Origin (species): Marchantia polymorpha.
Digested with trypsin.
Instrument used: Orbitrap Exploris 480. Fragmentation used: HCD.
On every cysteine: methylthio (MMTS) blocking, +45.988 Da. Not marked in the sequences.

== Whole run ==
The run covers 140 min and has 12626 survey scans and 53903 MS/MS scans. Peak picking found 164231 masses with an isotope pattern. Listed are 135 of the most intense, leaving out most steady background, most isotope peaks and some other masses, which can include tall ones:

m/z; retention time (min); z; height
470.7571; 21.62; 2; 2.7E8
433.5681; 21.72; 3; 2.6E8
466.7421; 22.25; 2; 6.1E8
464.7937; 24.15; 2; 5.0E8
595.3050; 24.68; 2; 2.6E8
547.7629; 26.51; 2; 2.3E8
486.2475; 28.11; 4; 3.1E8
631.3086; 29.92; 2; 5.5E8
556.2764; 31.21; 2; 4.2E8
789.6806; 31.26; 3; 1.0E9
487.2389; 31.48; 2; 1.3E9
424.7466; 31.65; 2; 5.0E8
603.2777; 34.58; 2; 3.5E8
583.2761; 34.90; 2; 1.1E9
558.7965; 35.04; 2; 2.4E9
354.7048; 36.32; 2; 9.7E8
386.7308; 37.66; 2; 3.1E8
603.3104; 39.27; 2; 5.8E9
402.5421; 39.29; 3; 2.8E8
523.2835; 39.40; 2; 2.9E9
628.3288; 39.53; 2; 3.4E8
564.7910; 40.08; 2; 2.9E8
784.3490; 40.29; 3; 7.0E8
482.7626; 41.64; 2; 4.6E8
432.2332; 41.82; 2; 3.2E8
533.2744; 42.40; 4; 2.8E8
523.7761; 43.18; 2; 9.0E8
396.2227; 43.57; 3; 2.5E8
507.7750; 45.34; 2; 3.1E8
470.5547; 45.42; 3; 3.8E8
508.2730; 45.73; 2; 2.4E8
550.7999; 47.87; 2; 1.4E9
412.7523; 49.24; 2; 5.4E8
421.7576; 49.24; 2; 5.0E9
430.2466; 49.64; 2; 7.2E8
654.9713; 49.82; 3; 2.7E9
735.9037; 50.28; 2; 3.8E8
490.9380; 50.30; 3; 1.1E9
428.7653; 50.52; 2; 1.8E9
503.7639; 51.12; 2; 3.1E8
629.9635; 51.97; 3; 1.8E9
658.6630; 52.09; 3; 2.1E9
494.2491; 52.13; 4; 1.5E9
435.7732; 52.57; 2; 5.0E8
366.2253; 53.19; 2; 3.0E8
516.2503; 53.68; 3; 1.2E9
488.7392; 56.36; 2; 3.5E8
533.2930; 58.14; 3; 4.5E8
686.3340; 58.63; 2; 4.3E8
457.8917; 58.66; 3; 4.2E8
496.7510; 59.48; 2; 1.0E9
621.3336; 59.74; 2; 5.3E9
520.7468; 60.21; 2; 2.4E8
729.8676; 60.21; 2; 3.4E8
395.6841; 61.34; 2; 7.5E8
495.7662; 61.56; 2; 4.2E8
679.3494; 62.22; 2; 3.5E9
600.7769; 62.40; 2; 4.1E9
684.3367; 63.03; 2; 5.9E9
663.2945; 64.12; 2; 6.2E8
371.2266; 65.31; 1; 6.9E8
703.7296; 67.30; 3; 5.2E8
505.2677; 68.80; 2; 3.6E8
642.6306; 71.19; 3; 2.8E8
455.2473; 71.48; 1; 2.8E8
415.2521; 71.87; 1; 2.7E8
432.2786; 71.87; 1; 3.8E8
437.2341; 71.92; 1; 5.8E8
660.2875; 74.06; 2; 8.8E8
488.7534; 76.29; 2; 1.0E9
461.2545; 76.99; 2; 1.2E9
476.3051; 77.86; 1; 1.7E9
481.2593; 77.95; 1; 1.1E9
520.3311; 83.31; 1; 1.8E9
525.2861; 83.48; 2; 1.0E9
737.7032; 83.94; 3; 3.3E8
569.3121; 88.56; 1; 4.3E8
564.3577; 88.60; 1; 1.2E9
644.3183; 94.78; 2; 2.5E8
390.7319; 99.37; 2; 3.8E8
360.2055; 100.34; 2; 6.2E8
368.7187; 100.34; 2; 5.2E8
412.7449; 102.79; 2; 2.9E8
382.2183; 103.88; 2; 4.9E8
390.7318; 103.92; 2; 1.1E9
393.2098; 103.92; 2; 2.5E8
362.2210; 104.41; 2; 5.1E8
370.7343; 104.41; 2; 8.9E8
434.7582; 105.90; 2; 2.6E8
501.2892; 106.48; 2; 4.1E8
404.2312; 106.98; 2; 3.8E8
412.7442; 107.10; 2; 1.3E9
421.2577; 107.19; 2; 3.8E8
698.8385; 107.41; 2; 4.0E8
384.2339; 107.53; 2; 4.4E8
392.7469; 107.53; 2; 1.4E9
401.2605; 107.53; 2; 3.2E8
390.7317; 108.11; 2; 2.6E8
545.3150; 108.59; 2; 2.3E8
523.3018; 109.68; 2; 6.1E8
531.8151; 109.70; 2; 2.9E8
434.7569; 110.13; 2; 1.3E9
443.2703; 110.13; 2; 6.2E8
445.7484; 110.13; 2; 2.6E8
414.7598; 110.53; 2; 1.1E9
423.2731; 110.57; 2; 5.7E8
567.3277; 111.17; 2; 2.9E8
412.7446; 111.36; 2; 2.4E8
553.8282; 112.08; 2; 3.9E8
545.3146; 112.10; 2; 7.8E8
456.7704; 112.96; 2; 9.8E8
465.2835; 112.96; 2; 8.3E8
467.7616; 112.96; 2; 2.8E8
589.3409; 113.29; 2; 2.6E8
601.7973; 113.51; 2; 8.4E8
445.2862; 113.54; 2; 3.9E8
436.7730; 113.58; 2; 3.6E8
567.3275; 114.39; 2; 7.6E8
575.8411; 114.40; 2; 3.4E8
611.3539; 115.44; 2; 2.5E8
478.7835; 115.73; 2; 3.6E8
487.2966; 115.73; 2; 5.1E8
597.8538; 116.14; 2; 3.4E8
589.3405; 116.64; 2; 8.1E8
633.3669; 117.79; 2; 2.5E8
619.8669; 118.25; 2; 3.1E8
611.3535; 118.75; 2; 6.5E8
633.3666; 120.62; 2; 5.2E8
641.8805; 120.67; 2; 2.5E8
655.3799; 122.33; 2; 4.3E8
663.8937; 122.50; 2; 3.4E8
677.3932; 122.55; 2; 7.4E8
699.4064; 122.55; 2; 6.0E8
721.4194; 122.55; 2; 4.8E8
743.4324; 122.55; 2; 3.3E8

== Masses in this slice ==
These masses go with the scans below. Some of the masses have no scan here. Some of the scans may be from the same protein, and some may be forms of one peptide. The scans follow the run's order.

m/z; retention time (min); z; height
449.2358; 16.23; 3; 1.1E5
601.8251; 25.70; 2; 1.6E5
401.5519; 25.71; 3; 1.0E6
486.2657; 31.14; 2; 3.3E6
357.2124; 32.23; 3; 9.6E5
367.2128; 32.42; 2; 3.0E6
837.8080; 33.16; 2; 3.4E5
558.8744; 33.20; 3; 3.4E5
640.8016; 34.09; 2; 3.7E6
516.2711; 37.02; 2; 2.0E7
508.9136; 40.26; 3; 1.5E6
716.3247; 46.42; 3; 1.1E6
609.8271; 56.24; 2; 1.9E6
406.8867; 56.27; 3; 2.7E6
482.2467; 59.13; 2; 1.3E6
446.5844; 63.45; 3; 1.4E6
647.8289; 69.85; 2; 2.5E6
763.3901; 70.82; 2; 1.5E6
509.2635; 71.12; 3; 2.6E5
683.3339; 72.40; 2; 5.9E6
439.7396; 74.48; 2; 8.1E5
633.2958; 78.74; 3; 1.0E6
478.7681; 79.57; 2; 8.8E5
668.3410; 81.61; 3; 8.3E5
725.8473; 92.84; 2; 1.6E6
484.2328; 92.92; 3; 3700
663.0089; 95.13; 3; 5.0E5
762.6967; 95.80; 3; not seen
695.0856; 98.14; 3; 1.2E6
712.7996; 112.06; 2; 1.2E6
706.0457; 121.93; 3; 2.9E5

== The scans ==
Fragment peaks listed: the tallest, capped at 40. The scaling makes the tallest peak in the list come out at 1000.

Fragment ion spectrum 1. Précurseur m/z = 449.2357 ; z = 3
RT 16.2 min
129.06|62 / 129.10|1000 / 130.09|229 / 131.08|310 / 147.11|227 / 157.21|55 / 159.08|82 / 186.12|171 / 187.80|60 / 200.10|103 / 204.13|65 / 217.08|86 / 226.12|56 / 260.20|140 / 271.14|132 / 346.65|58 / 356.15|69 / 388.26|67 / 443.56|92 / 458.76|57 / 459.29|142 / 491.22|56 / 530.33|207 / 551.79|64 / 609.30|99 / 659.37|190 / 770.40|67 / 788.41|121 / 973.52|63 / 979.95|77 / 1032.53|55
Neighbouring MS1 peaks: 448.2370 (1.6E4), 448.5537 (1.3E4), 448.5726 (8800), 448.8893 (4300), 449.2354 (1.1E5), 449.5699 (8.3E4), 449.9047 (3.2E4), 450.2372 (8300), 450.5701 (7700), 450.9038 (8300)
Likeliest peptide: KDEGKEEAAQLK (confidence 99%)
Source protein: HTH TFE/IIEalpha-type domain-containing protein (AXG93_3891s1170, A0A176WMA8)
Peak annotations: y1 147.11, y2 260.20, y3 388.26, y4 459.29, y5 530.33, y6 659.37, y7 788.41, y8++ 458.76, y9 973.52, y10++ 551.79, y11++ 609.30, y1-H2O 129.10, y1-NH3 130.09, y7-H2O 770.40, b2-H2O 226.12, b3-NH3 356.15, parent-NH3+++ 443.56, int GK 186.12, int AQ 200.10, int AAQ 271.14

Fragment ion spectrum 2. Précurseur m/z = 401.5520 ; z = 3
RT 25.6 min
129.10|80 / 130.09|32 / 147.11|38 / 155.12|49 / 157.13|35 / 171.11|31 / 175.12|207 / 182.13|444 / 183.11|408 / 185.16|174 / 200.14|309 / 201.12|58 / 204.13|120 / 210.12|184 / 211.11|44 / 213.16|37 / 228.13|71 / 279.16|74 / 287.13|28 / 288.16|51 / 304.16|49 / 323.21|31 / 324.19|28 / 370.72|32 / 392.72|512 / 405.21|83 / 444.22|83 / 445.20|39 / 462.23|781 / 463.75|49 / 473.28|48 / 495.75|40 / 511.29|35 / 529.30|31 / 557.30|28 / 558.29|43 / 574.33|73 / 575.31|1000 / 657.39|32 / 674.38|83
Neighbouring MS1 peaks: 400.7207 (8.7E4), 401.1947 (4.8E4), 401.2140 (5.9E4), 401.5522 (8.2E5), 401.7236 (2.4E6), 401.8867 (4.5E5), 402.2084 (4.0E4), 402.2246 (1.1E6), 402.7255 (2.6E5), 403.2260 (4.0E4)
Likeliest peptide: VLADM[Oxidation]KEPVGK (confidence 90%)
Source protein: Uncharacterized protein (AXG93_4201s1430, A0A176WD93)
Peak annotations: y1 147.11, y2 204.13, y5 529.30, y6 657.39, y9++ 495.75, b2 213.16, y1-H2O 129.10, y1-NH3 130.09, y5-H2O 511.29, y9-CH4SO++ 463.75, a2 185.16
Probably mixed in: QVLGTER, charge 2, m/z 401.72; its peaks: y1 175.12, b2 228.13, y2 304.16, y3 405.21, y4 462.23, y5 575.31, y6 674.38

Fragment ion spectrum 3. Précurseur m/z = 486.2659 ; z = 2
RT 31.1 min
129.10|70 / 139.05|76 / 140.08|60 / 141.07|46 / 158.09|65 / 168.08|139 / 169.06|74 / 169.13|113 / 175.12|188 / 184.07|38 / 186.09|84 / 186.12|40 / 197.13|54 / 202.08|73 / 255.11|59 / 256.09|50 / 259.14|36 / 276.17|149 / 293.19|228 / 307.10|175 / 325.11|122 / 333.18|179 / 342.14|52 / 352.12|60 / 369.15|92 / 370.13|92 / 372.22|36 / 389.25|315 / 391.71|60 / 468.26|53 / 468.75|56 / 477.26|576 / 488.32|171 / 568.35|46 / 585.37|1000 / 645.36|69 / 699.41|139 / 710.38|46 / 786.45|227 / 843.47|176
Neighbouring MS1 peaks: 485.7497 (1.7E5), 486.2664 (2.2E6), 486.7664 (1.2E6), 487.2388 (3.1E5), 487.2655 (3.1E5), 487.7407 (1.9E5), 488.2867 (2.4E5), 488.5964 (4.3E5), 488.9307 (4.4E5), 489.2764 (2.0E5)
Likeliest peptide: QGSNPVLTR (confidence 99%)
Source protein: Uncharacterized protein (AXG93_1440s1200, A0A176W1X5)
Peak annotations: y1 175.12, y2 276.17, y3 389.25, y4 488.32, y5 585.37, y5++ 293.19, y6 699.41, y7 786.45, y8 843.47, b2 186.09, y2-NH3 259.14, y3-NH3 372.22, y5-NH3 568.35, b2-H2O 168.08, b2-NH3 169.06, b3-H2O 255.11, b3-NH3 256.09, b4-H2O 369.15, b4-NH3 370.13, a2 158.09, parent-H2O++ 477.26, int PV-CO 169.13, int SN-H2O 184.07, int PV 197.13, int SN 202.08

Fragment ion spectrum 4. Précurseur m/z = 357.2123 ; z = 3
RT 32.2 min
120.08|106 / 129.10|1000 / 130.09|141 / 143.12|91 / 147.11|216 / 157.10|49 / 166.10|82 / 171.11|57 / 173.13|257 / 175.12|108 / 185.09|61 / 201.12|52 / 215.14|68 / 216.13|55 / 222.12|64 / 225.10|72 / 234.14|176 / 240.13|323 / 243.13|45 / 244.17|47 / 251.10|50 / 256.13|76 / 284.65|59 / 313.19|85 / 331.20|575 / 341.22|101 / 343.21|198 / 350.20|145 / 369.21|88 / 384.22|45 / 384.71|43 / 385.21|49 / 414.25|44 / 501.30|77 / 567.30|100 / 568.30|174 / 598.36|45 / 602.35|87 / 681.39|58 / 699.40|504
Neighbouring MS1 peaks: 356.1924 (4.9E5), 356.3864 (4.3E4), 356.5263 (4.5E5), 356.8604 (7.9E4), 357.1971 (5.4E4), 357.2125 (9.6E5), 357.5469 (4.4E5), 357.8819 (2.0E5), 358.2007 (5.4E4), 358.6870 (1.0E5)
Likeliest peptide: IEKPTGLPSK (confidence 99%)
Source protein: Uncharacterized protein (Mp_4g24100, A0AAF6BD88)
Peak annotations: y1 147.11, y2 234.14, y3 331.20, y3++ 166.10, y5 501.30, y6 602.35, y7 699.40, y7++ 350.20, y8++ 414.25, b2 243.13, y1-H2O 129.10, y1-NH3 130.09, y2-H2O 216.13, y3-H2O 313.19, y3-H2O++ 157.10, y7-H2O 681.39, a2 215.14, int GL-CO 143.12, int GL 171.11, int PS 185.09, int PTG 256.13, int PTGL 369.21, int KPTG 384.22

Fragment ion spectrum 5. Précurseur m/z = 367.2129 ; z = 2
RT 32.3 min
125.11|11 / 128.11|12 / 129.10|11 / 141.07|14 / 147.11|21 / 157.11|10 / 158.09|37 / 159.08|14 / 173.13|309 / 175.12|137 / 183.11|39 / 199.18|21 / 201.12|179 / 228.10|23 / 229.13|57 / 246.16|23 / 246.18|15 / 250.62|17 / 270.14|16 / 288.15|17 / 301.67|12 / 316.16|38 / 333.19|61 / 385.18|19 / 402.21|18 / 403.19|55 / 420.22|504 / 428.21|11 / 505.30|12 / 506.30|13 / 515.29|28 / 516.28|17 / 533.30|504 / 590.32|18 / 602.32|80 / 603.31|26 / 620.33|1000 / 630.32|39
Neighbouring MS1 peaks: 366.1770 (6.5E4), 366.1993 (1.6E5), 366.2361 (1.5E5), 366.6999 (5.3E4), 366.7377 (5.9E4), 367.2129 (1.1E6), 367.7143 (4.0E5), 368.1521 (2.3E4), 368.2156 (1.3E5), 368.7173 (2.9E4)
Likeliest peptide: ISISSAR (confidence 99%)
Source protein: Potassium transporter (AXG93_1504s1420, A0A176VPW1)
Peak annotations: y1 175.12, y2 246.16, y3 333.19, y4 420.22, y5 533.30, y6 620.33, b2 201.12, y1-H2O 157.11, y1-NH3 158.09, y2-NH3 229.13, y3-NH3 316.16, y4-H2O 402.21, y4-NH3 403.19, y5-H2O 515.29, y5-NH3 516.28, y6-H2O 602.32, y6-NH3 603.31, y6-H2O++ 301.67, b2-H2O 183.11, a2 173.13, int SA-H2O 141.07, int SA 159.08, int SIS-H2O 270.14, int SIS 288.15

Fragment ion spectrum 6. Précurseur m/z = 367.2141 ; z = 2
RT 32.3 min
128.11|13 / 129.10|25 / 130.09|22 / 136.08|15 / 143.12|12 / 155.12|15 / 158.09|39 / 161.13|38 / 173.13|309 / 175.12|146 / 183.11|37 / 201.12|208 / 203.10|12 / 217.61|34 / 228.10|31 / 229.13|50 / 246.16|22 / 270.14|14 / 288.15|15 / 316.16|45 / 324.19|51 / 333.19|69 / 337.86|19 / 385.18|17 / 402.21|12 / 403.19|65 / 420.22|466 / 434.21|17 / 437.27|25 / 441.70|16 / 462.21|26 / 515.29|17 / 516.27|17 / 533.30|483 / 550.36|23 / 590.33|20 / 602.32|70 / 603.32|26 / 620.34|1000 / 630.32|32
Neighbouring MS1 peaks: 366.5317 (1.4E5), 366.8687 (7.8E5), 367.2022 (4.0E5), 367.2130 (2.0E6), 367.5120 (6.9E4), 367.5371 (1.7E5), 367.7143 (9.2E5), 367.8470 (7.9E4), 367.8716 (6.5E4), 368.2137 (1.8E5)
The same precursor as scan 5 and at about the same time. Shared peaks include scan 5's b2, y1, y2, y3, y4, y5 and y6.
Likeliest peptide: ISISSAR (confidence 99%)
Source protein: Potassium transporter (AXG93_1504s1420, A0A176VPW1)
Peak annotations: y1 175.12, y2 246.16, y3 333.19, y4 420.22, y5 533.30, y6 620.34, b2 201.12, y1-NH3 158.09, y2-NH3 229.13, y3-NH3 316.16, y4-H2O 402.21, y4-NH3 403.19, y5-H2O 515.29, y5-NH3 516.27, y6-H2O 602.32, b2-H2O 183.11, a2 173.13, int SIS-H2O 270.14, int SIS 288.15

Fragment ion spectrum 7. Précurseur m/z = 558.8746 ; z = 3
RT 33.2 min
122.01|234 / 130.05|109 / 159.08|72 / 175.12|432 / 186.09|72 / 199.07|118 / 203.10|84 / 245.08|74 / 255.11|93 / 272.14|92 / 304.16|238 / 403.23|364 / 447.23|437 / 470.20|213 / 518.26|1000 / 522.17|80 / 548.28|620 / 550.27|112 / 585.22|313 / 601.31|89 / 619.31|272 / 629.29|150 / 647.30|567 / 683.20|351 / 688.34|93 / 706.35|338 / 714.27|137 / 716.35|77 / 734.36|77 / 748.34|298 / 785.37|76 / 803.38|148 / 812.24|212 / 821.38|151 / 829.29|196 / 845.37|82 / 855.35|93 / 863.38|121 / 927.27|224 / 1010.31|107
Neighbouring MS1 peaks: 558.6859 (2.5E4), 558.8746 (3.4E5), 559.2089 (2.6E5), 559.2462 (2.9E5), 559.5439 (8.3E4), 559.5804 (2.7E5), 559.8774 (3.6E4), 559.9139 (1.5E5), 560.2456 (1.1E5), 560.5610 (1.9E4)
Likeliest peptide: DRS[Phospho]EDEDTEDVER (confidence 98%)
Source protein: NF-kappa-B-activating protein C-terminal domain-containing protein (AXG93_2145s1080, A0A176VYD0)
Peak annotations: y1 175.12, y2 304.16, y3 403.23, y4 518.26, y5 647.30, y6 748.34, y7 863.38, b2 272.14, b5 683.20, b6 812.24, b7 927.27, y5-H2O 629.29, y7-H2O 845.37, b2-NH3 255.11, b4-H3PO4 470.20, b5-H3PO4 585.22, b6-H3PO4 714.27, b7-H3PO4 829.29, b8-H2O 1010.31, int ED 245.08

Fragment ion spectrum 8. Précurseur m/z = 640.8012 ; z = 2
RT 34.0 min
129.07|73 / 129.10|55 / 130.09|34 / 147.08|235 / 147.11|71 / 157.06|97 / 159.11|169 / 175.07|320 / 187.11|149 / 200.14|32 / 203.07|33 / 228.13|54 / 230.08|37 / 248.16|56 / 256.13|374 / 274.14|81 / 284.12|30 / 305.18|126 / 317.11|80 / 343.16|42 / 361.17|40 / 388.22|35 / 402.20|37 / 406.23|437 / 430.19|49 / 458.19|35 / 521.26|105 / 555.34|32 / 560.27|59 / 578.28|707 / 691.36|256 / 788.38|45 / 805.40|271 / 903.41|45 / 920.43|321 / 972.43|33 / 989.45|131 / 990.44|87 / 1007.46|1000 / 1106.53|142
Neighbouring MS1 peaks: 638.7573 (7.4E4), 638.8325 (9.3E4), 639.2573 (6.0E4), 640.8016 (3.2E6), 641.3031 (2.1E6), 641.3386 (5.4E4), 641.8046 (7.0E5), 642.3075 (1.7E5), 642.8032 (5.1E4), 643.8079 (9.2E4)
Likeliest peptide: SSVSDNIGDTGTK (confidence 99%)
Source protein: non-specific serine/threonine protein kinase (Mp_7g04170, A0AAF6BW00)
Peak annotations: y1 147.11, y2 248.16, y3 305.18, y4 406.23, y5 521.26, y6 578.28, y7 691.36, y8 805.40, y9 920.43, y10 1007.46, y11 1106.53, b2 175.07, b3 274.14, b4 361.17, y1-H2O 129.10, y1-NH3 130.09, y4-H2O 388.22, y6-H2O 560.27, y8-NH3 788.38, y9-NH3 903.41, y10-H2O 989.45, y10-NH3 990.44, b2-H2O 157.06, b3-H2O 256.13, b4-H2O 343.16, b5-H2O 458.19, a2 147.08, int SV-CO 159.11, int SV 187.11, int NI-CO 200.14, int SD 203.07, int NI 228.13, int DN 230.08, int SDN 317.11, int SDNI 430.19

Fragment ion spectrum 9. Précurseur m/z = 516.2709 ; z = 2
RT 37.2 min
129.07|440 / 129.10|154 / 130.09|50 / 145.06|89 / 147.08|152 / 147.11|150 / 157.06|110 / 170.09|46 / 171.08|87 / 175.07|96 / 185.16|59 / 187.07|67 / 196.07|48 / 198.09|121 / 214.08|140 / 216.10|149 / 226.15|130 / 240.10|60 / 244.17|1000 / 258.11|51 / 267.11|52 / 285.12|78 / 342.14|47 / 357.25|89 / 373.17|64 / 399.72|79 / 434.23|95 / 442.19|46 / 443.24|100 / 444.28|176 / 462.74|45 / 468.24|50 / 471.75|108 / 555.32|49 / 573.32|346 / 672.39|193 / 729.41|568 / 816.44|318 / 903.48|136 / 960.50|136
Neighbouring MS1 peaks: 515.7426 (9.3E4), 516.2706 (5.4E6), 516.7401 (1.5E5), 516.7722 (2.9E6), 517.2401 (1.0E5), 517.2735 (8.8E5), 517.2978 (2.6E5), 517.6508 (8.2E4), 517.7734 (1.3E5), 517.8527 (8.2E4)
Likeliest peptide: AGSSGVESLPK (confidence 99%)
Source protein: non-specific serine/threonine protein kinase (Mp_7g04170, A0AAF6BW00)
Peak annotations: y1 147.11, y2 244.17, y3 357.25, y4 444.28, y5 573.32, y6 672.39, y7 729.41, y8 816.44, y9 903.48, y10 960.50, b2 129.07, b3 216.10, y1-H2O 129.10, y1-NH3 130.09, y2-H2O 226.15, y8-H2O++ 399.72, y9-H2O++ 443.24, y10-H2O++ 471.75, b3-H2O 198.09, b4-H2O 285.12, b5-H2O 342.14, int GS 145.06, int SS-CO 147.08, int SS-H2O 157.06, int SS 175.07, int SGVE 373.17

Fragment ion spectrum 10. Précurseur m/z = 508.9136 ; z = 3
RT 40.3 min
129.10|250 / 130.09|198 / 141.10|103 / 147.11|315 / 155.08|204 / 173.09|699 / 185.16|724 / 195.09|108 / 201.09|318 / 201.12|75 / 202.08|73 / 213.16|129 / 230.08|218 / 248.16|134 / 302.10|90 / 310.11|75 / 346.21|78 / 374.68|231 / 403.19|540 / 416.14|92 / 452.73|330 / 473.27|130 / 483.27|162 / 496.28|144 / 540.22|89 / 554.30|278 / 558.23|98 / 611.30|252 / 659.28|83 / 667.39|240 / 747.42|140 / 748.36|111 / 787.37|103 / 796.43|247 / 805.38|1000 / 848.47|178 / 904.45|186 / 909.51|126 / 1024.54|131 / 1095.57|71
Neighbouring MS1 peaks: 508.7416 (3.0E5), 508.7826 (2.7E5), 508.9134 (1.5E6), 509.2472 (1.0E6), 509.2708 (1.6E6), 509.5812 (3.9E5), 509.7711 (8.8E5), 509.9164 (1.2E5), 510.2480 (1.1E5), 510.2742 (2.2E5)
Likeliest peptide: AENDADLEIAHQAK (confidence 99%)
Source protein: Uncharacterized protein (AXG93_4201s1430, A0A176WD93)
Peak annotations: y1 147.11, y3 346.21, y4 483.27, y5 554.30, y6 667.39, y7 796.43, y8 909.51, y9 1024.54, y10 1095.57, b2 201.09, y1-H2O 129.10, y1-NH3 130.09, y2-NH3 201.12, a2 173.09, int DAD 302.10, int NDAD 416.14

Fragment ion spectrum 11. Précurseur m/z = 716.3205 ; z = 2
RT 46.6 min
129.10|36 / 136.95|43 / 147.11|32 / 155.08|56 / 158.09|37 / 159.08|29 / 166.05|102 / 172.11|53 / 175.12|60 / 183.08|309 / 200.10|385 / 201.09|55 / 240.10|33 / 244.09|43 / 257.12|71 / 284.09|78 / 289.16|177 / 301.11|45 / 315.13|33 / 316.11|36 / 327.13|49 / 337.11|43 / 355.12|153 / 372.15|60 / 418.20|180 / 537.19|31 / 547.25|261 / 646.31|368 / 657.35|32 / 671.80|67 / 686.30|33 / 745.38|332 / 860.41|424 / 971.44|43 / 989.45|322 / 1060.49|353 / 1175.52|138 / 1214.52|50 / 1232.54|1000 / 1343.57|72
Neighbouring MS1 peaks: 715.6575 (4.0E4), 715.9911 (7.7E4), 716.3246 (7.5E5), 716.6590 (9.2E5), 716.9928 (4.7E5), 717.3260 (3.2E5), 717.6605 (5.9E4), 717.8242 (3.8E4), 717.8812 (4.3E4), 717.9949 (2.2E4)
Likeliest peptide: AQGDAEDVVEEGGR (confidence 99%)
Source protein: Uncharacterized protein (AXG93_1440s1200, A0A176W1X5)
Peak annotations: y1 175.12, y3 289.16, y4 418.20, y5 547.25, y6 646.31, y7 745.38, y8 860.41, y9 989.45, y10 1060.49, y11 1175.52, y12 1232.54, b2 200.10, b3 257.12, b4 372.15, y1-NH3 158.09, y9-H2O 971.44, y12-H2O 1214.52, y13-NH3 1343.57, y13-H2O++ 671.80, b2-NH3 183.08, b3-NH3 240.10, b4-NH3 355.12, a2 172.11, int AE 201.09, int GDA 244.09, int QGD 301.11, int DAE 316.11

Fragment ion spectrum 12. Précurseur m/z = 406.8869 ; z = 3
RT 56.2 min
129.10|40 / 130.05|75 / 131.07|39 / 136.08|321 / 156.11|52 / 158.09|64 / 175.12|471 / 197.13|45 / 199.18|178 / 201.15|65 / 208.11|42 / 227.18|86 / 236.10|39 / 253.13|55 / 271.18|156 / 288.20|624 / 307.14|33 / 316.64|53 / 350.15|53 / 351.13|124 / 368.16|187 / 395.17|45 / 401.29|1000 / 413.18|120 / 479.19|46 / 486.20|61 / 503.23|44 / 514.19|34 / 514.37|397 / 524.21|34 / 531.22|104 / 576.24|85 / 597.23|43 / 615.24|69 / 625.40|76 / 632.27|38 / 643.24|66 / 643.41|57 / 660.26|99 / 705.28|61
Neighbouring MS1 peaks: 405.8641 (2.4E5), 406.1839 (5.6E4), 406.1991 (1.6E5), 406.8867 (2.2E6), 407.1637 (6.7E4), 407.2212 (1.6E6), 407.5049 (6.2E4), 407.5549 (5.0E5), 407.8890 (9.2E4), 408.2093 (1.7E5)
Likeliest peptide: LDKFYLLLR, carrying a calcium ion in place of two protons (+37.947 Da) at an undetermined site (confidence 90%)
Source protein: Uncharacterized protein (AXG93_1440s1200, A0A176W1X5)
Peak annotations: y1 175.12, y2 288.20, y3 401.29, y3++ 201.15, y4 514.37, y1-NH3 158.09, y2-NH3 271.18, int LL-CO 199.18, int LL 227.18, immonium Y 136.08

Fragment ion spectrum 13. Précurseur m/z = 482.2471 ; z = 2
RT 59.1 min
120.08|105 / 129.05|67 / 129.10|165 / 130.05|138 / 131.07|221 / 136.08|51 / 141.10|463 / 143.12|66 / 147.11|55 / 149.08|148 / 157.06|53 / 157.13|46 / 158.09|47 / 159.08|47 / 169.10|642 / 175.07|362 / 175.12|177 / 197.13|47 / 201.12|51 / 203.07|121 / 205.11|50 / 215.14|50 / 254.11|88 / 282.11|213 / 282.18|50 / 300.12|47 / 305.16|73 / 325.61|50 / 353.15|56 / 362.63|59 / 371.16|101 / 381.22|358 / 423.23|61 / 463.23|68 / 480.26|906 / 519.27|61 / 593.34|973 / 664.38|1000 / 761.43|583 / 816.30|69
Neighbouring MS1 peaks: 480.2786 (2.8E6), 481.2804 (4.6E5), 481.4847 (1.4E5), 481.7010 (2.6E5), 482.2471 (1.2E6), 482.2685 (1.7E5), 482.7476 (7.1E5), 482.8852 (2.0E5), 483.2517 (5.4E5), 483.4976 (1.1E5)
Likeliest peptide: DSPAIGTFR (confidence 99%)
Source protein: non-specific serine/threonine protein kinase (Mp_7g04170, A0AAF6BW00)
Peak annotations: y1 175.12, y3 423.23, y4 480.26, y5 593.34, y6 664.38, y7 761.43, y7++ 381.22, b2 203.07, b3 300.12, b4 371.16, y1-NH3 158.09, y2-NH3 305.16, y4-NH3 463.23, b3-H2O 282.11, b4-H2O 353.15, a2 175.07, int PA-CO 141.10, int GT 159.08, int PA 169.10, int PAI 282.18, immonium F 120.08

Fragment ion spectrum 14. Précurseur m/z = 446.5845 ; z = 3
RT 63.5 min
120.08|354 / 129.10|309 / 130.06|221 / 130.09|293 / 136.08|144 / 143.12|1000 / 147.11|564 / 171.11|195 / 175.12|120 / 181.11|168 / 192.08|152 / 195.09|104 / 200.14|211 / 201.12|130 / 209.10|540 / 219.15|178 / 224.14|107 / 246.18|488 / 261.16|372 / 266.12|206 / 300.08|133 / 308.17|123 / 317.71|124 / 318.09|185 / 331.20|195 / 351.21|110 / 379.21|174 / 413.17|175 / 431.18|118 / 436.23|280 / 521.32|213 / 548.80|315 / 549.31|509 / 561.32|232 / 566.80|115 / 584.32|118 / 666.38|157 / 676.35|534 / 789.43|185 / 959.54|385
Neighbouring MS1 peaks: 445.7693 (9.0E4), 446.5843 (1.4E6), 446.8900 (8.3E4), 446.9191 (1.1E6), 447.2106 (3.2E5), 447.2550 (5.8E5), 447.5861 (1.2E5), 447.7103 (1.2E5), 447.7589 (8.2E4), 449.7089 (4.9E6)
Likeliest peptide: AVAHGLLDDSIVK (confidence 99%)
Source protein: Uncharacterized protein (AXG93_1217s1540, A0A176VUH2)
Peak annotations: y1 147.11, y2 246.18, y5 561.32, y6 676.35, y7 789.43, y9 959.54, y10++ 548.80, y11++ 584.32, b2 171.11, b4 379.21, b5 436.23, b6 549.31, y1-H2O 129.10, y1-NH3 130.09, b3-H2O 224.14, a2 143.12, a4 351.21, a6 521.32, int AH-CO 181.11, int HG 195.09, int SI 201.12, int AH 209.10, int AHG 266.12, int DDS-H2O 300.08, int VAH 308.17, int DDS 318.09, int LDDS 431.18

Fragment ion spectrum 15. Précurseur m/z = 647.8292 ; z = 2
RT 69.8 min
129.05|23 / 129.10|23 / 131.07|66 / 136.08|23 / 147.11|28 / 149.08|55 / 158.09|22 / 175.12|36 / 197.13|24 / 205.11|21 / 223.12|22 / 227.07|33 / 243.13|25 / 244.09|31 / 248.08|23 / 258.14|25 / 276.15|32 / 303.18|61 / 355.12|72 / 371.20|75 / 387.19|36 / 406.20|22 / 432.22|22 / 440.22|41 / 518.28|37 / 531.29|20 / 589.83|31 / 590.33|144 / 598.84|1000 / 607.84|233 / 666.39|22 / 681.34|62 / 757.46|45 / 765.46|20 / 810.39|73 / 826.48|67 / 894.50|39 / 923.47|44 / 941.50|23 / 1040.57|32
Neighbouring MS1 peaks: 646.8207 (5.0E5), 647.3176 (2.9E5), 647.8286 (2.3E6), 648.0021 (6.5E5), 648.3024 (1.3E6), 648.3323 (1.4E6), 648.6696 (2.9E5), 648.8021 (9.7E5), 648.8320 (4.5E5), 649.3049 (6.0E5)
Likeliest peptide: RVDS[Phospho]LLVEAGR (confidence 99%)
Source protein: Potassium transporter (AXG93_1504s1420, A0A176VPW1)
Peak annotations: y1 175.12, y3 303.18, y4 432.22, y5 531.29, y7 757.46, b3 371.20, y1-NH3 158.09, y8-H3PO4 826.48, y9-H3PO4 941.50, y10-H3PO4 1040.57, b4-H3PO4 440.22, b6-H3PO4 666.39, b7-H3PO4 765.46, b8-H3PO4 894.50, parent-H3PO4++ 598.84

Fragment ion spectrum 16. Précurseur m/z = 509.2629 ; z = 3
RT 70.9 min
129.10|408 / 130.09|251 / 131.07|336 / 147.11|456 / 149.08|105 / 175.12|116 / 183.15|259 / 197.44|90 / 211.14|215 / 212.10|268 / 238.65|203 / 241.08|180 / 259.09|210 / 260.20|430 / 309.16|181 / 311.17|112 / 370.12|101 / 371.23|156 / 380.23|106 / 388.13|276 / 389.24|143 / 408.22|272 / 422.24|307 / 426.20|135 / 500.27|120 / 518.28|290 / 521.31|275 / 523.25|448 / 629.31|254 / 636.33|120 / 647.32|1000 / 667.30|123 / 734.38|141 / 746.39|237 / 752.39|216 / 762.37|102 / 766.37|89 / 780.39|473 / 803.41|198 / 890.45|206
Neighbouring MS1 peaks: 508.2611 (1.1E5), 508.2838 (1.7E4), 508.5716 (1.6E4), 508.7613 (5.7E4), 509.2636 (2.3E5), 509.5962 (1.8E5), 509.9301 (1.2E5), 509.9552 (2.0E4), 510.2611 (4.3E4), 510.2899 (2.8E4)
Likeliest peptide: LPPNVDSGVEEELK (confidence 99%)
Source protein: Potassium transporter (AXG93_1504s1420, A0A176VPW1)
Peak annotations: y1 147.11, y2 260.20, y3 389.24, y4 518.28, y5 647.32, y6 746.39, y7 803.41, y8 890.45, b2 211.14, b4 422.24, b5 521.31, b6 636.33, b8 780.39, y1-H2O 129.10, y1-NH3 130.09, y3-H2O 371.23, y4-H2O 500.27, y5-H2O 629.31, b8-H2O 762.37, a2 183.15, a8 752.39, int PN 212.10, int EE-H2O 241.08, int EE 259.09, int PPN 309.16, int PNV 311.17, int EEE-H2O 370.12, int EEE 388.13, int PPNV 408.22, int PNVD 426.20, int PPNVD 523.25

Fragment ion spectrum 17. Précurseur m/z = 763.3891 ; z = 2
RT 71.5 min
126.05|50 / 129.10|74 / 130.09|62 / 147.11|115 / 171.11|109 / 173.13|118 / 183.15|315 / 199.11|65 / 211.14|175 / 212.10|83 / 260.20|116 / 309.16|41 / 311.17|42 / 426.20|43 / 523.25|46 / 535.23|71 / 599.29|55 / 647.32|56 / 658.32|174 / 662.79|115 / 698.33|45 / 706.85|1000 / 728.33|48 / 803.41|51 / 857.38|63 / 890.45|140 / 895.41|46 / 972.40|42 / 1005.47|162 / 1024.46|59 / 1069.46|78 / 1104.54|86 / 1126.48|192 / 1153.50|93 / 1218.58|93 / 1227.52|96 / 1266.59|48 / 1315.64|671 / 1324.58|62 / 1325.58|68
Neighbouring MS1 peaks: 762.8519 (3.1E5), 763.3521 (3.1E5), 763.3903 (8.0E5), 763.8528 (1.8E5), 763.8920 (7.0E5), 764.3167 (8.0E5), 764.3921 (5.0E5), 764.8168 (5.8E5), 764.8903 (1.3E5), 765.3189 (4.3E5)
Same neutral mass as scan 16, at another charge. Shared peaks include scan 16's b2, y1, y2, y5, y7 and y8.
Likeliest peptide: LPPNVDSGVEEELK (confidence 99%)
Source protein: Potassium transporter (AXG93_1504s1420, A0A176VPW1)
Peak annotations: y1 147.11, y2 260.20, y5 647.32, y7 803.41, y8 890.45, y9 1005.47, y10 1104.54, y11 1218.58, y12 1315.64, y12++ 658.32, y13++ 706.85, b2 211.14, b12 1266.59, y1-H2O 129.10, y1-NH3 130.09, y13-NH3++ 698.33, a2 183.15, int PN 212.10, int PPN 309.16, int PNV 311.17, int PNVD 426.20, int PPNVD 523.25
Probably mixed in: SIPTGPDEEFNYR, charge 2, m/z 762.85; its peaks: y4 599.29, y5 728.33, y6 857.38, y7 972.40, y8 1069.46, y9 1126.48, y10 1227.52, y11 1324.58

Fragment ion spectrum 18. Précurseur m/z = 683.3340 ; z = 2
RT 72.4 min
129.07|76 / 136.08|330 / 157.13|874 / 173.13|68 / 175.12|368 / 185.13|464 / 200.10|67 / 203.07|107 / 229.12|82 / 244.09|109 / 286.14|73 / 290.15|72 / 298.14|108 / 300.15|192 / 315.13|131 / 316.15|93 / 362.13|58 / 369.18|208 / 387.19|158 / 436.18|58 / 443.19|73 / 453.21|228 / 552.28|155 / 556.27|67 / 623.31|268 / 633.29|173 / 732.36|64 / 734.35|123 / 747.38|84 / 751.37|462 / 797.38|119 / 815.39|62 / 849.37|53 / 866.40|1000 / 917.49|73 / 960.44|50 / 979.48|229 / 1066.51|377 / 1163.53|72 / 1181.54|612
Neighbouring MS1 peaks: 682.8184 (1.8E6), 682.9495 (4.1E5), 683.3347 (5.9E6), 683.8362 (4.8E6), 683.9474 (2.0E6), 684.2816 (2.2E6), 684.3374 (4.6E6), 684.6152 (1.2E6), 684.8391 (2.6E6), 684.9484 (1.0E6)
Likeliest peptide: ALDSIDQAVYDR (confidence 99%)
Source protein: Uncharacterized protein (AXG93_1440s1200, A0A176W1X5)
Peak annotations: y1 175.12, y2 290.15, y3 453.21, y4 552.28, y5 623.31, y6 751.37, y7 866.40, y8 979.48, y9 1066.51, y10 1181.54, b2 185.13, b3 300.15, b4 387.19, y3-NH3 436.18, y6-NH3 734.35, y7-NH3 849.37, y10-H2O 1163.53, b4-H2O 369.18, a2 157.13, int QA 200.10, int DS 203.07, int LD 229.12, int DQ 244.09, int LDS-H2O 298.14, int DQA 315.13, int LDS 316.15, immonium Y 136.08

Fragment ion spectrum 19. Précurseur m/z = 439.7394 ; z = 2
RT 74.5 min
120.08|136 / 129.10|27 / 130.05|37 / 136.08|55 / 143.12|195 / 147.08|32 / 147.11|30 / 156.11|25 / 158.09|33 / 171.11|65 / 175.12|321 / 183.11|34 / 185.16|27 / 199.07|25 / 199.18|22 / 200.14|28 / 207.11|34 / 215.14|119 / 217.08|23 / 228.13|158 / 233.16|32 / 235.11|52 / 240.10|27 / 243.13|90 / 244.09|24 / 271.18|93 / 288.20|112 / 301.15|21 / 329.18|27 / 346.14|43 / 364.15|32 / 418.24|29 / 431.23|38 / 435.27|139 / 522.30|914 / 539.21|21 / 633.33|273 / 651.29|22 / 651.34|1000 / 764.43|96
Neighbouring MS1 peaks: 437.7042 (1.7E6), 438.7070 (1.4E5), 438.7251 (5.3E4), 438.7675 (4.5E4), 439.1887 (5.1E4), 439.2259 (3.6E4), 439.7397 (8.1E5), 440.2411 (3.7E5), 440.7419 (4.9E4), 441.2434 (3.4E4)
Likeliest peptide: GGLESFIR (confidence 98%)
Source protein: Arf-GAP domain-containing protein (AXG93_1793s1020, A0A176WIJ5)
Peak annotations: y1 175.12, y2 288.20, y3 435.27, y4 522.30, y5 651.34, y6 764.43, b3 228.13, y1-NH3 158.09, y2-NH3 271.18, y3-NH3 418.24, y5-H2O 633.33, a3 200.14, parent-NH3++ 431.23, int GL-CO 143.12, int GL 171.11, int ES-H2O 199.07, int SF-CO 207.11, int LE-CO 215.14, int ES 217.08, int SF 235.11, int LE 243.13, int ESF-H2O 346.14, int ESF 364.15, immonium F 120.08

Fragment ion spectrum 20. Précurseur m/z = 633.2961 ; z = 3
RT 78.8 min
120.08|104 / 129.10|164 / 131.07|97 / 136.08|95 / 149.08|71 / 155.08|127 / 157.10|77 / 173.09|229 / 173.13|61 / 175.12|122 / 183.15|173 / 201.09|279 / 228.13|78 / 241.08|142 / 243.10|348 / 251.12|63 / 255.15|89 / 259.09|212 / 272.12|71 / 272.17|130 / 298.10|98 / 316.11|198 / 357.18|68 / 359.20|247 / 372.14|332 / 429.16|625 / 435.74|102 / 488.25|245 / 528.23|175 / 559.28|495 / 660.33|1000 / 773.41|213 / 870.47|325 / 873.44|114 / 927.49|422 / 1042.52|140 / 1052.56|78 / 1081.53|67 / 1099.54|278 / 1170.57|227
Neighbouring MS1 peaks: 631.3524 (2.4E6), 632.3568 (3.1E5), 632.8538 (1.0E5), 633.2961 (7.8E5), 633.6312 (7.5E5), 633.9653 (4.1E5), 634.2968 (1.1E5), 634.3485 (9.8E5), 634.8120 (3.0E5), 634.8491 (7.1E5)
Likeliest peptide: [Acetyl]-AEEGVAEAGDGPITAESPR (confidence 99%)
Source protein: Potassium transporter (AXG93_1504s1420, A0A176VPW1)
Peak annotations: y1 175.12, y2 272.17, y3 359.20, y4 488.25, y5 559.28, y6 660.33, y7 773.41, y8 870.47, y8++ 435.74, y9 927.49, y10 1042.52, y11 1099.54, y12 1170.57, b2 243.10, b3 372.14, b4 429.16, b5 528.23, y2-NH3 255.15, y11-H2O 1081.53, int GV-CO 129.10, int GP 155.08, int GV 157.10, int TA 173.09, int AE 201.09, int GVA 228.13, int EE-H2O 241.08, int EE 259.09, int AEA 272.12, int EEG-H2O 298.10, int EEG 316.11, int EGVA 357.18

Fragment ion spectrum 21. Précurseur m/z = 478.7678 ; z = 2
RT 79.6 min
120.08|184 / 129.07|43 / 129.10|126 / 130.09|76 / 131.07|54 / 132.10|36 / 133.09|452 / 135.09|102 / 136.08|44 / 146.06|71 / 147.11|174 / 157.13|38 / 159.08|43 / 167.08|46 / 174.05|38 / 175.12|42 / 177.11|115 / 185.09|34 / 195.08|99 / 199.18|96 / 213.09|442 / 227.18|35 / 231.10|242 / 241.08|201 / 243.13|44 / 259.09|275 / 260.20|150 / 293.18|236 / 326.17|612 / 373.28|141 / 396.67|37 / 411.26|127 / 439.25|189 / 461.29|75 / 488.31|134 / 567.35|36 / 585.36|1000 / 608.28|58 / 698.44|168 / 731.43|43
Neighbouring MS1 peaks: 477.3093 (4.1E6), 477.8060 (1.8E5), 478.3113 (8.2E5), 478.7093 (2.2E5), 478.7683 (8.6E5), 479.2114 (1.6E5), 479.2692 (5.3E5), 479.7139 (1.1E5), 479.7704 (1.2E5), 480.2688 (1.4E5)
Likeliest peptide: EEIPDLLK (confidence 99%)
Source protein: Uncharacterized protein (AXG93_4201s1430, A0A176WD93)
Peak annotations: y1 147.11, y2 260.20, y3 373.28, y4 488.31, y5 585.36, y5++ 293.18, y6 698.44, b2 259.09, y1-H2O 129.10, y1-NH3 130.09, y5-H2O 567.35, b2-H2O 241.08, a2 231.10, int PD-CO 185.09, int LL-CO 199.18, int PD 213.09, int LL 227.18, int EI 243.13, int IPD 326.17, int IPDL 439.25

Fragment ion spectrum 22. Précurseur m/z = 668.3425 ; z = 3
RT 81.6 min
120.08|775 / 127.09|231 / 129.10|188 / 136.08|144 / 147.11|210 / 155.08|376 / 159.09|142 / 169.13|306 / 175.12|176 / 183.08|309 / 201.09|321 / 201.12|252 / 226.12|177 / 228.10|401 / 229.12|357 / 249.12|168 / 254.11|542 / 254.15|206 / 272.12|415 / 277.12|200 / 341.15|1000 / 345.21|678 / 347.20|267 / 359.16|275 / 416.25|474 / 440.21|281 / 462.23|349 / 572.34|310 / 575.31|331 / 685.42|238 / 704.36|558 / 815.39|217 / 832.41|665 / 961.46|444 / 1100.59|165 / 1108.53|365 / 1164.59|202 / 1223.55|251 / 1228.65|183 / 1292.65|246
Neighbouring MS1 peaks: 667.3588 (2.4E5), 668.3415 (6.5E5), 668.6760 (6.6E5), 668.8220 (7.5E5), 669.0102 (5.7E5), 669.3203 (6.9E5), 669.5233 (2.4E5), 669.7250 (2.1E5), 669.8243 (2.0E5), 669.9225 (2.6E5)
Likeliest peptide: [Acetyl]-ASASVGPVGAGSTSM[Oxidation]LGVAPTK (confidence 90%)
Source protein: non-specific serine/threonine protein kinase (Mp_7g04170, A0AAF6BW00)
Peak annotations: y1 147.11, y3 345.21, y4 416.25, y6 572.34, y7 685.42, y12 1164.59, y14 1292.65, b2 201.09, b3 272.12, b4 359.16, y1-H2O 129.10, y12-CH4SO 1100.59, y14-CH4SO 1228.65, b2-H2O 183.08, b3-H2O 254.11, b4-H2O 341.15, b5-H2O 440.21, int GP-CO 127.09, int GP 155.08, int VGP 254.15

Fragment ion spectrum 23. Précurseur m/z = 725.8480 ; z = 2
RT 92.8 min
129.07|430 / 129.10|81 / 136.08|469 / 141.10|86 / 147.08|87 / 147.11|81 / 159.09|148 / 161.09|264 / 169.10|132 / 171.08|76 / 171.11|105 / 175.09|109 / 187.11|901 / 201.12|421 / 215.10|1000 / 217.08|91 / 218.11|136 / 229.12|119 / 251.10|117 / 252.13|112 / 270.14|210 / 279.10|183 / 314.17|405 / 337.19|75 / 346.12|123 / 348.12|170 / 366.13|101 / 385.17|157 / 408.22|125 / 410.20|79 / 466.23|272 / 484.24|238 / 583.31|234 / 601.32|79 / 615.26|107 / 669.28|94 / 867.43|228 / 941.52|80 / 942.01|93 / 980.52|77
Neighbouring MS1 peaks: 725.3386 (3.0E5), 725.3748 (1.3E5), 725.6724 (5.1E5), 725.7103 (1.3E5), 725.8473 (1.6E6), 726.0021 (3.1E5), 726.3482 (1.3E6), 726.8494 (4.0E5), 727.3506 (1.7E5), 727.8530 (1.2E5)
Likeliest peptide: DVVSTVSEESSLGAA (confidence 90%)
Source protein: Uncharacterized protein (AXG93_1440s1200, A0A176W1X5)
Peak annotations: y2 161.09, y3 218.11, b2 215.10, b3 314.17, b6 601.32, b5-H2O 484.24, b6-H2O 583.31, a2 187.11, int GA 129.07, int LG 171.11, int TV 201.12, int SE 217.08, int SEE 346.12

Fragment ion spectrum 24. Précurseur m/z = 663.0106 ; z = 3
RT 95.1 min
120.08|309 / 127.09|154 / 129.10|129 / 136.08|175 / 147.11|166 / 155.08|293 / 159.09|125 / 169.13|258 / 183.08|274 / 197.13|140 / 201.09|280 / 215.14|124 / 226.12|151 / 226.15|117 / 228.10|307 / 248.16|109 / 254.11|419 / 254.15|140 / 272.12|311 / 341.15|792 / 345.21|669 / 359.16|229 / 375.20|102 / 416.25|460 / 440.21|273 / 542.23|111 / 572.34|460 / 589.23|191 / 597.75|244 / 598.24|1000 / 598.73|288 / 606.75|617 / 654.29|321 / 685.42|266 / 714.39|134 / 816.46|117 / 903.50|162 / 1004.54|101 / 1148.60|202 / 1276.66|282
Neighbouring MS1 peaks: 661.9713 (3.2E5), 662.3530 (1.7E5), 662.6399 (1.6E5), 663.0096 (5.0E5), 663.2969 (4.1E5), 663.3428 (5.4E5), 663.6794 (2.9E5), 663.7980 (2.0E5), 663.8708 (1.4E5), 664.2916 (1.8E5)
Against scan 22, the neutral mass is about 16.00 Da lighter. The peaks in common include that scan's b2, b3, b4, y1, y3, y4, y6 and y7. Moved by the same mass: scan 22's y12 to 1148.60, y14 to 1276.66.
Likeliest peptide: [Acetyl]-ASASVGPVGAGSTSMLGVAPTK (confidence 99%)
Source protein: non-specific serine/threonine protein kinase (Mp_7g04170, A0AAF6BW00)
Peak annotations: y1 147.11, y2 248.16, y3 345.21, y4 416.25, y6 572.34, y7 685.42, y8 816.46, y9 903.50, y10 1004.54, y12 1148.60, y14 1276.66, b2 201.09, b3 272.12, b4 359.16, y1-H2O 129.10, b2-H2O 183.08, b3-H2O 254.11, b4-H2O 341.15, b5-H2O 440.21, int GP-CO 127.09, int GP 155.08, int PV-CO 169.13, int PV 197.13, int VGP 254.15

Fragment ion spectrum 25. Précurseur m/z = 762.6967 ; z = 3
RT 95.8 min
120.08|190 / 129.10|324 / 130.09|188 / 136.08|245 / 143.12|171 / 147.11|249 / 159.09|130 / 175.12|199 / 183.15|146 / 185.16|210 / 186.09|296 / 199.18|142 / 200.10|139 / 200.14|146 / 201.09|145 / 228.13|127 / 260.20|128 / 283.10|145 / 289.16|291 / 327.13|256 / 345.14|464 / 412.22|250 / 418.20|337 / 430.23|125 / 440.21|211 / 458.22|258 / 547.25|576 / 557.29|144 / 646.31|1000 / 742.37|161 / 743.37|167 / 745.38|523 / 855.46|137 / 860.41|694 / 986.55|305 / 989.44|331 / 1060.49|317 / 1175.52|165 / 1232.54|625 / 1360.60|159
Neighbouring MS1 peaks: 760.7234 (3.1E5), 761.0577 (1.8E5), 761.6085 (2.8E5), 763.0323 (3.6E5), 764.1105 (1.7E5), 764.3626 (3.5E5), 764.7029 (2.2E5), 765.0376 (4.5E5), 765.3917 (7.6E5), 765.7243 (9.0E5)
Relative to scan 11, this peptide measures about 854.44 Da heavier. Shared peaks include scan 11's y5, y6, y7, y8, y9, y10, y11 and y12.
Likeliest peptide: ETNIVGQLAQGDAEDVVEEGGR (confidence 99%)
Source protein: Uncharacterized protein (AXG93_1440s1200, A0A176W1X5)
Peak annotations: y1 175.12, y3 289.16, y4 418.20, y5 547.25, y6 646.31, y7 745.38, y8 860.41, y9 989.44, y10 1060.49, y11 1175.52, y12 1232.54, y13 1360.60, b3 345.14, b4 458.22, b5 557.29, b7 742.37, b8 855.46, b3-H2O 327.13, b4-H2O 440.21, a4 430.23, int GQ 186.09, int AQ 200.10, int NI-CO 200.14, int AE 201.09, int NI 228.13

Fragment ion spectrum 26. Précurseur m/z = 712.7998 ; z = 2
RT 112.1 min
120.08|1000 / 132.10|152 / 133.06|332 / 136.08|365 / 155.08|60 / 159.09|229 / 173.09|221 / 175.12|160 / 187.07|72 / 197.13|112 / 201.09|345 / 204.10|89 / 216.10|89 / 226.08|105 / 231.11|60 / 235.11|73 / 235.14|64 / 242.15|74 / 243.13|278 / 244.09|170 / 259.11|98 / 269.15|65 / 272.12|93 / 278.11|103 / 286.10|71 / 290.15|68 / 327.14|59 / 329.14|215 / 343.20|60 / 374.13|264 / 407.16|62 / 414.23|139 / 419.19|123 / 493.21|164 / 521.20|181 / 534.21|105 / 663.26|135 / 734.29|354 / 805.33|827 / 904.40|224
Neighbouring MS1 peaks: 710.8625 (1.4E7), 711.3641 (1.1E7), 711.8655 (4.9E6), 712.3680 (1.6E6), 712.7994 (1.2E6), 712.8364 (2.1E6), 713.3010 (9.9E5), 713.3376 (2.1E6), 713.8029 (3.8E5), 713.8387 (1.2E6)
Likeliest peptide: [Gln->pyro-Glu]-QFDFVAAEDEDR (confidence 99%)
Source protein: Uncharacterized protein (AXG93_1440s1200, A0A176W1X5)
Peak annotations: y1 175.12, y2 290.15, y3 419.19, y4 534.21, y5 663.26, y6 734.29, y7 805.33, y8 904.40, b2 259.11, b3 374.13, b4 521.20, a2 231.11, a4 493.21, int AE-CO 173.09, int AE 201.09, int VAA 242.15, int AAE 272.12, immonium F 120.08

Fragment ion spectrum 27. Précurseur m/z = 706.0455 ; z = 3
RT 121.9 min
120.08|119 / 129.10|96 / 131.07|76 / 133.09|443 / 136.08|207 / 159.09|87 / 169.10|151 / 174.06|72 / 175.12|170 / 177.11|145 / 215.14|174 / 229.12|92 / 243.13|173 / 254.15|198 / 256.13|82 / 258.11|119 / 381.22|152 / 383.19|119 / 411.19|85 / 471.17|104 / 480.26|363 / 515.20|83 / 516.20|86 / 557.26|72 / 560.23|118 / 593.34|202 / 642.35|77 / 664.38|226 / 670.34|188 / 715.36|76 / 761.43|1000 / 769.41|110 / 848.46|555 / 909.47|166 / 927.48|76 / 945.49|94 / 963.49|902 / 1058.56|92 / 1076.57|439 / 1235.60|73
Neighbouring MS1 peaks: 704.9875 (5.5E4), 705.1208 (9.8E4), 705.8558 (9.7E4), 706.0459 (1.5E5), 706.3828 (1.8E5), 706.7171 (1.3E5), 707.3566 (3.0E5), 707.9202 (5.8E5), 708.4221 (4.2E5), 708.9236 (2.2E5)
Relative to scan 13, this peptide measures about 1152.64 Da heavier. The peaks in common include that scan's y1, y4, y5, y6, y7 and y7++.
Likeliest peptide: LEQEGLVGTILDSPAIGTFR (confidence 99%)
Source protein: non-specific serine/threonine protein kinase (Mp_7g04170, A0AAF6BW00)
Peak annotations: y1 175.12, y4 480.26, y5 593.34, y6 664.38, y7 761.43, y7++ 381.22, y8 848.46, y9 963.49, y10 1076.57, b2 243.13, b5 557.26, b6 670.34, b7 769.41, b9 927.48, y9-H2O 945.49, y10-H2O 1058.56, b9-H2O 909.47, a2 215.14, a6 642.35, int PA 169.10, int LD 229.12, int SPA 256.13, int EQ 258.11, immonium F 120.08

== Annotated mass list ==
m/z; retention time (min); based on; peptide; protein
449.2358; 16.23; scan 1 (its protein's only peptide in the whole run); KDEGKEEAAQLK; HTH TFE/IIEalpha-type domain-containing protein (A0A176WMA8) (rests on one peptide)
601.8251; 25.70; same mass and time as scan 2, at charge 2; VLADM[Oxidation]KEPVGK; Uncharacterized protein (A0A176WD93)
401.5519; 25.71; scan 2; VLADM[Oxidation]KEPVGK; Uncharacterized protein (A0A176WD93)
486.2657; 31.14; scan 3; QGSNPVLTR; Uncharacterized protein (A0A176W1X5)
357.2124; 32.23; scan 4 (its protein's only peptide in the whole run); IEKPTGLPSK; Uncharacterized protein (A0AAF6BD88) (rests on one peptide)
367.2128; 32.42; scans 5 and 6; ISISSAR; Potassium transporter (A0A176VPW1)
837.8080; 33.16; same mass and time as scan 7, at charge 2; DRS[Phospho]EDEDTEDVER; NF-kappa-B-activating protein C-terminal domain-containing protein (A0A176VYD0)
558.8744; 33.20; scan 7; DRS[Phospho]EDEDTEDVER; NF-kappa-B-activating protein C-terminal domain-containing protein (A0A176VYD0)
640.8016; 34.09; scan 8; SSVSDNIGDTGTK; non-specific serine/threonine protein kinase (A0AAF6BW00)
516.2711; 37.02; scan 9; AGSSGVESLPK; non-specific serine/threonine protein kinase (A0AAF6BW00)
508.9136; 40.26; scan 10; AENDADLEIAHQAK; Uncharacterized protein (A0A176WD93)
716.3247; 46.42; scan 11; AQGDAEDVVEEGGR; Uncharacterized protein (A0A176W1X5)
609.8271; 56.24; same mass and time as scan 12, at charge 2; LDKFYLLLR and a calcium ion in place of two protons (+37.947 Da), position not fixed by the fragments; Uncharacterized protein (A0A176W1X5)
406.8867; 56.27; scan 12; LDKFYLLLR plus a calcium ion in place of two protons (+37.947 Da), site not determined; Uncharacterized protein (A0A176W1X5)
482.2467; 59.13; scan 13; DSPAIGTFR; non-specific serine/threonine protein kinase (A0AAF6BW00)
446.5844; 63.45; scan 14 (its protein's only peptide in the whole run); AVAHGLLDDSIVK; Uncharacterized protein (A0A176VUH2) (rests on one peptide)
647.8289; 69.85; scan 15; RVDS[Phospho]LLVEAGR; Potassium transporter (A0A176VPW1)
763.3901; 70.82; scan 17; LPPNVDSGVEEELK; Potassium transporter (A0A176VPW1)
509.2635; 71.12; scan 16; LPPNVDSGVEEELK; Potassium transporter (A0A176VPW1)
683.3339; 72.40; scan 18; ALDSIDQAVYDR; Uncharacterized protein (A0A176W1X5)
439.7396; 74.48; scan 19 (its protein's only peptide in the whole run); GGLESFIR; Arf-GAP domain-containing protein (A0A176WIJ5) (rests on one peptide)
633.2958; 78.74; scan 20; [Acetyl]-AEEGVAEAGDGPITAESPR; Potassium transporter (A0A176VPW1)
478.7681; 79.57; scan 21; EEIPDLLK; Uncharacterized protein (A0A176WD93)
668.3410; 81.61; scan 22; [Acetyl]-ASASVGPVGAGSTSM[Oxidation]LGVAPTK; non-specific serine/threonine protein kinase (A0AAF6BW00)
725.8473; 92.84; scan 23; DVVSTVSEESSLGAA; Uncharacterized protein (A0A176W1X5)
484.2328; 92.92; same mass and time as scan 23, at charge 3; DVVSTVSEESSLGAA; Uncharacterized protein (A0A176W1X5)
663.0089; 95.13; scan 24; [Acetyl]-ASASVGPVGAGSTSMLGVAPTK; non-specific serine/threonine protein kinase (A0AAF6BW00)
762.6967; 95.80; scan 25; ETNIVGQLAQGDAEDVVEEGGR; Uncharacterized protein (A0A176W1X5)
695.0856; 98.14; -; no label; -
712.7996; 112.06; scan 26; [Gln->pyro-Glu]-QFDFVAAEDEDR; Uncharacterized protein (A0A176W1X5)
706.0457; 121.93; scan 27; LEQEGLVGTILDSPAIGTFR; non-specific serine/threonine protein kinase (A0AAF6BW00)

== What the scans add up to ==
- Scans 2, 10 and 21: 3 peptides of Uncharacterized protein (AXG93_4201s1430, A0A176WD93). These scans cover residues 512-525, 550-560 and 647-654 of its 909 residues.
- Scans 3, 11, 12, 18, 23, 25 and 26: 7 peptides of Uncharacterized protein (AXG93_1440s1200, A0A176W1X5). These scans cover residues 48-56, 150-158, 322-333, 339-360, 464-478 and 513-524 of its 681 residues.
- Scans 5, 6, 15, 16, 17 and 20: 4 peptides of Potassium transporter (AXG93_1504s1420, A0A176VPW1). These scans cover residues 2-27, 42-52 and 753-766 of its 833 residues.
- Scans 8, 9, 13, 22, 24 and 27: 5 peptides of non-specific serine/threonine protein kinase (Mp_7g04170, A0AAF6BW00). These scans cover residues 15-27, 31-50 and 57-89 of its 478 residues.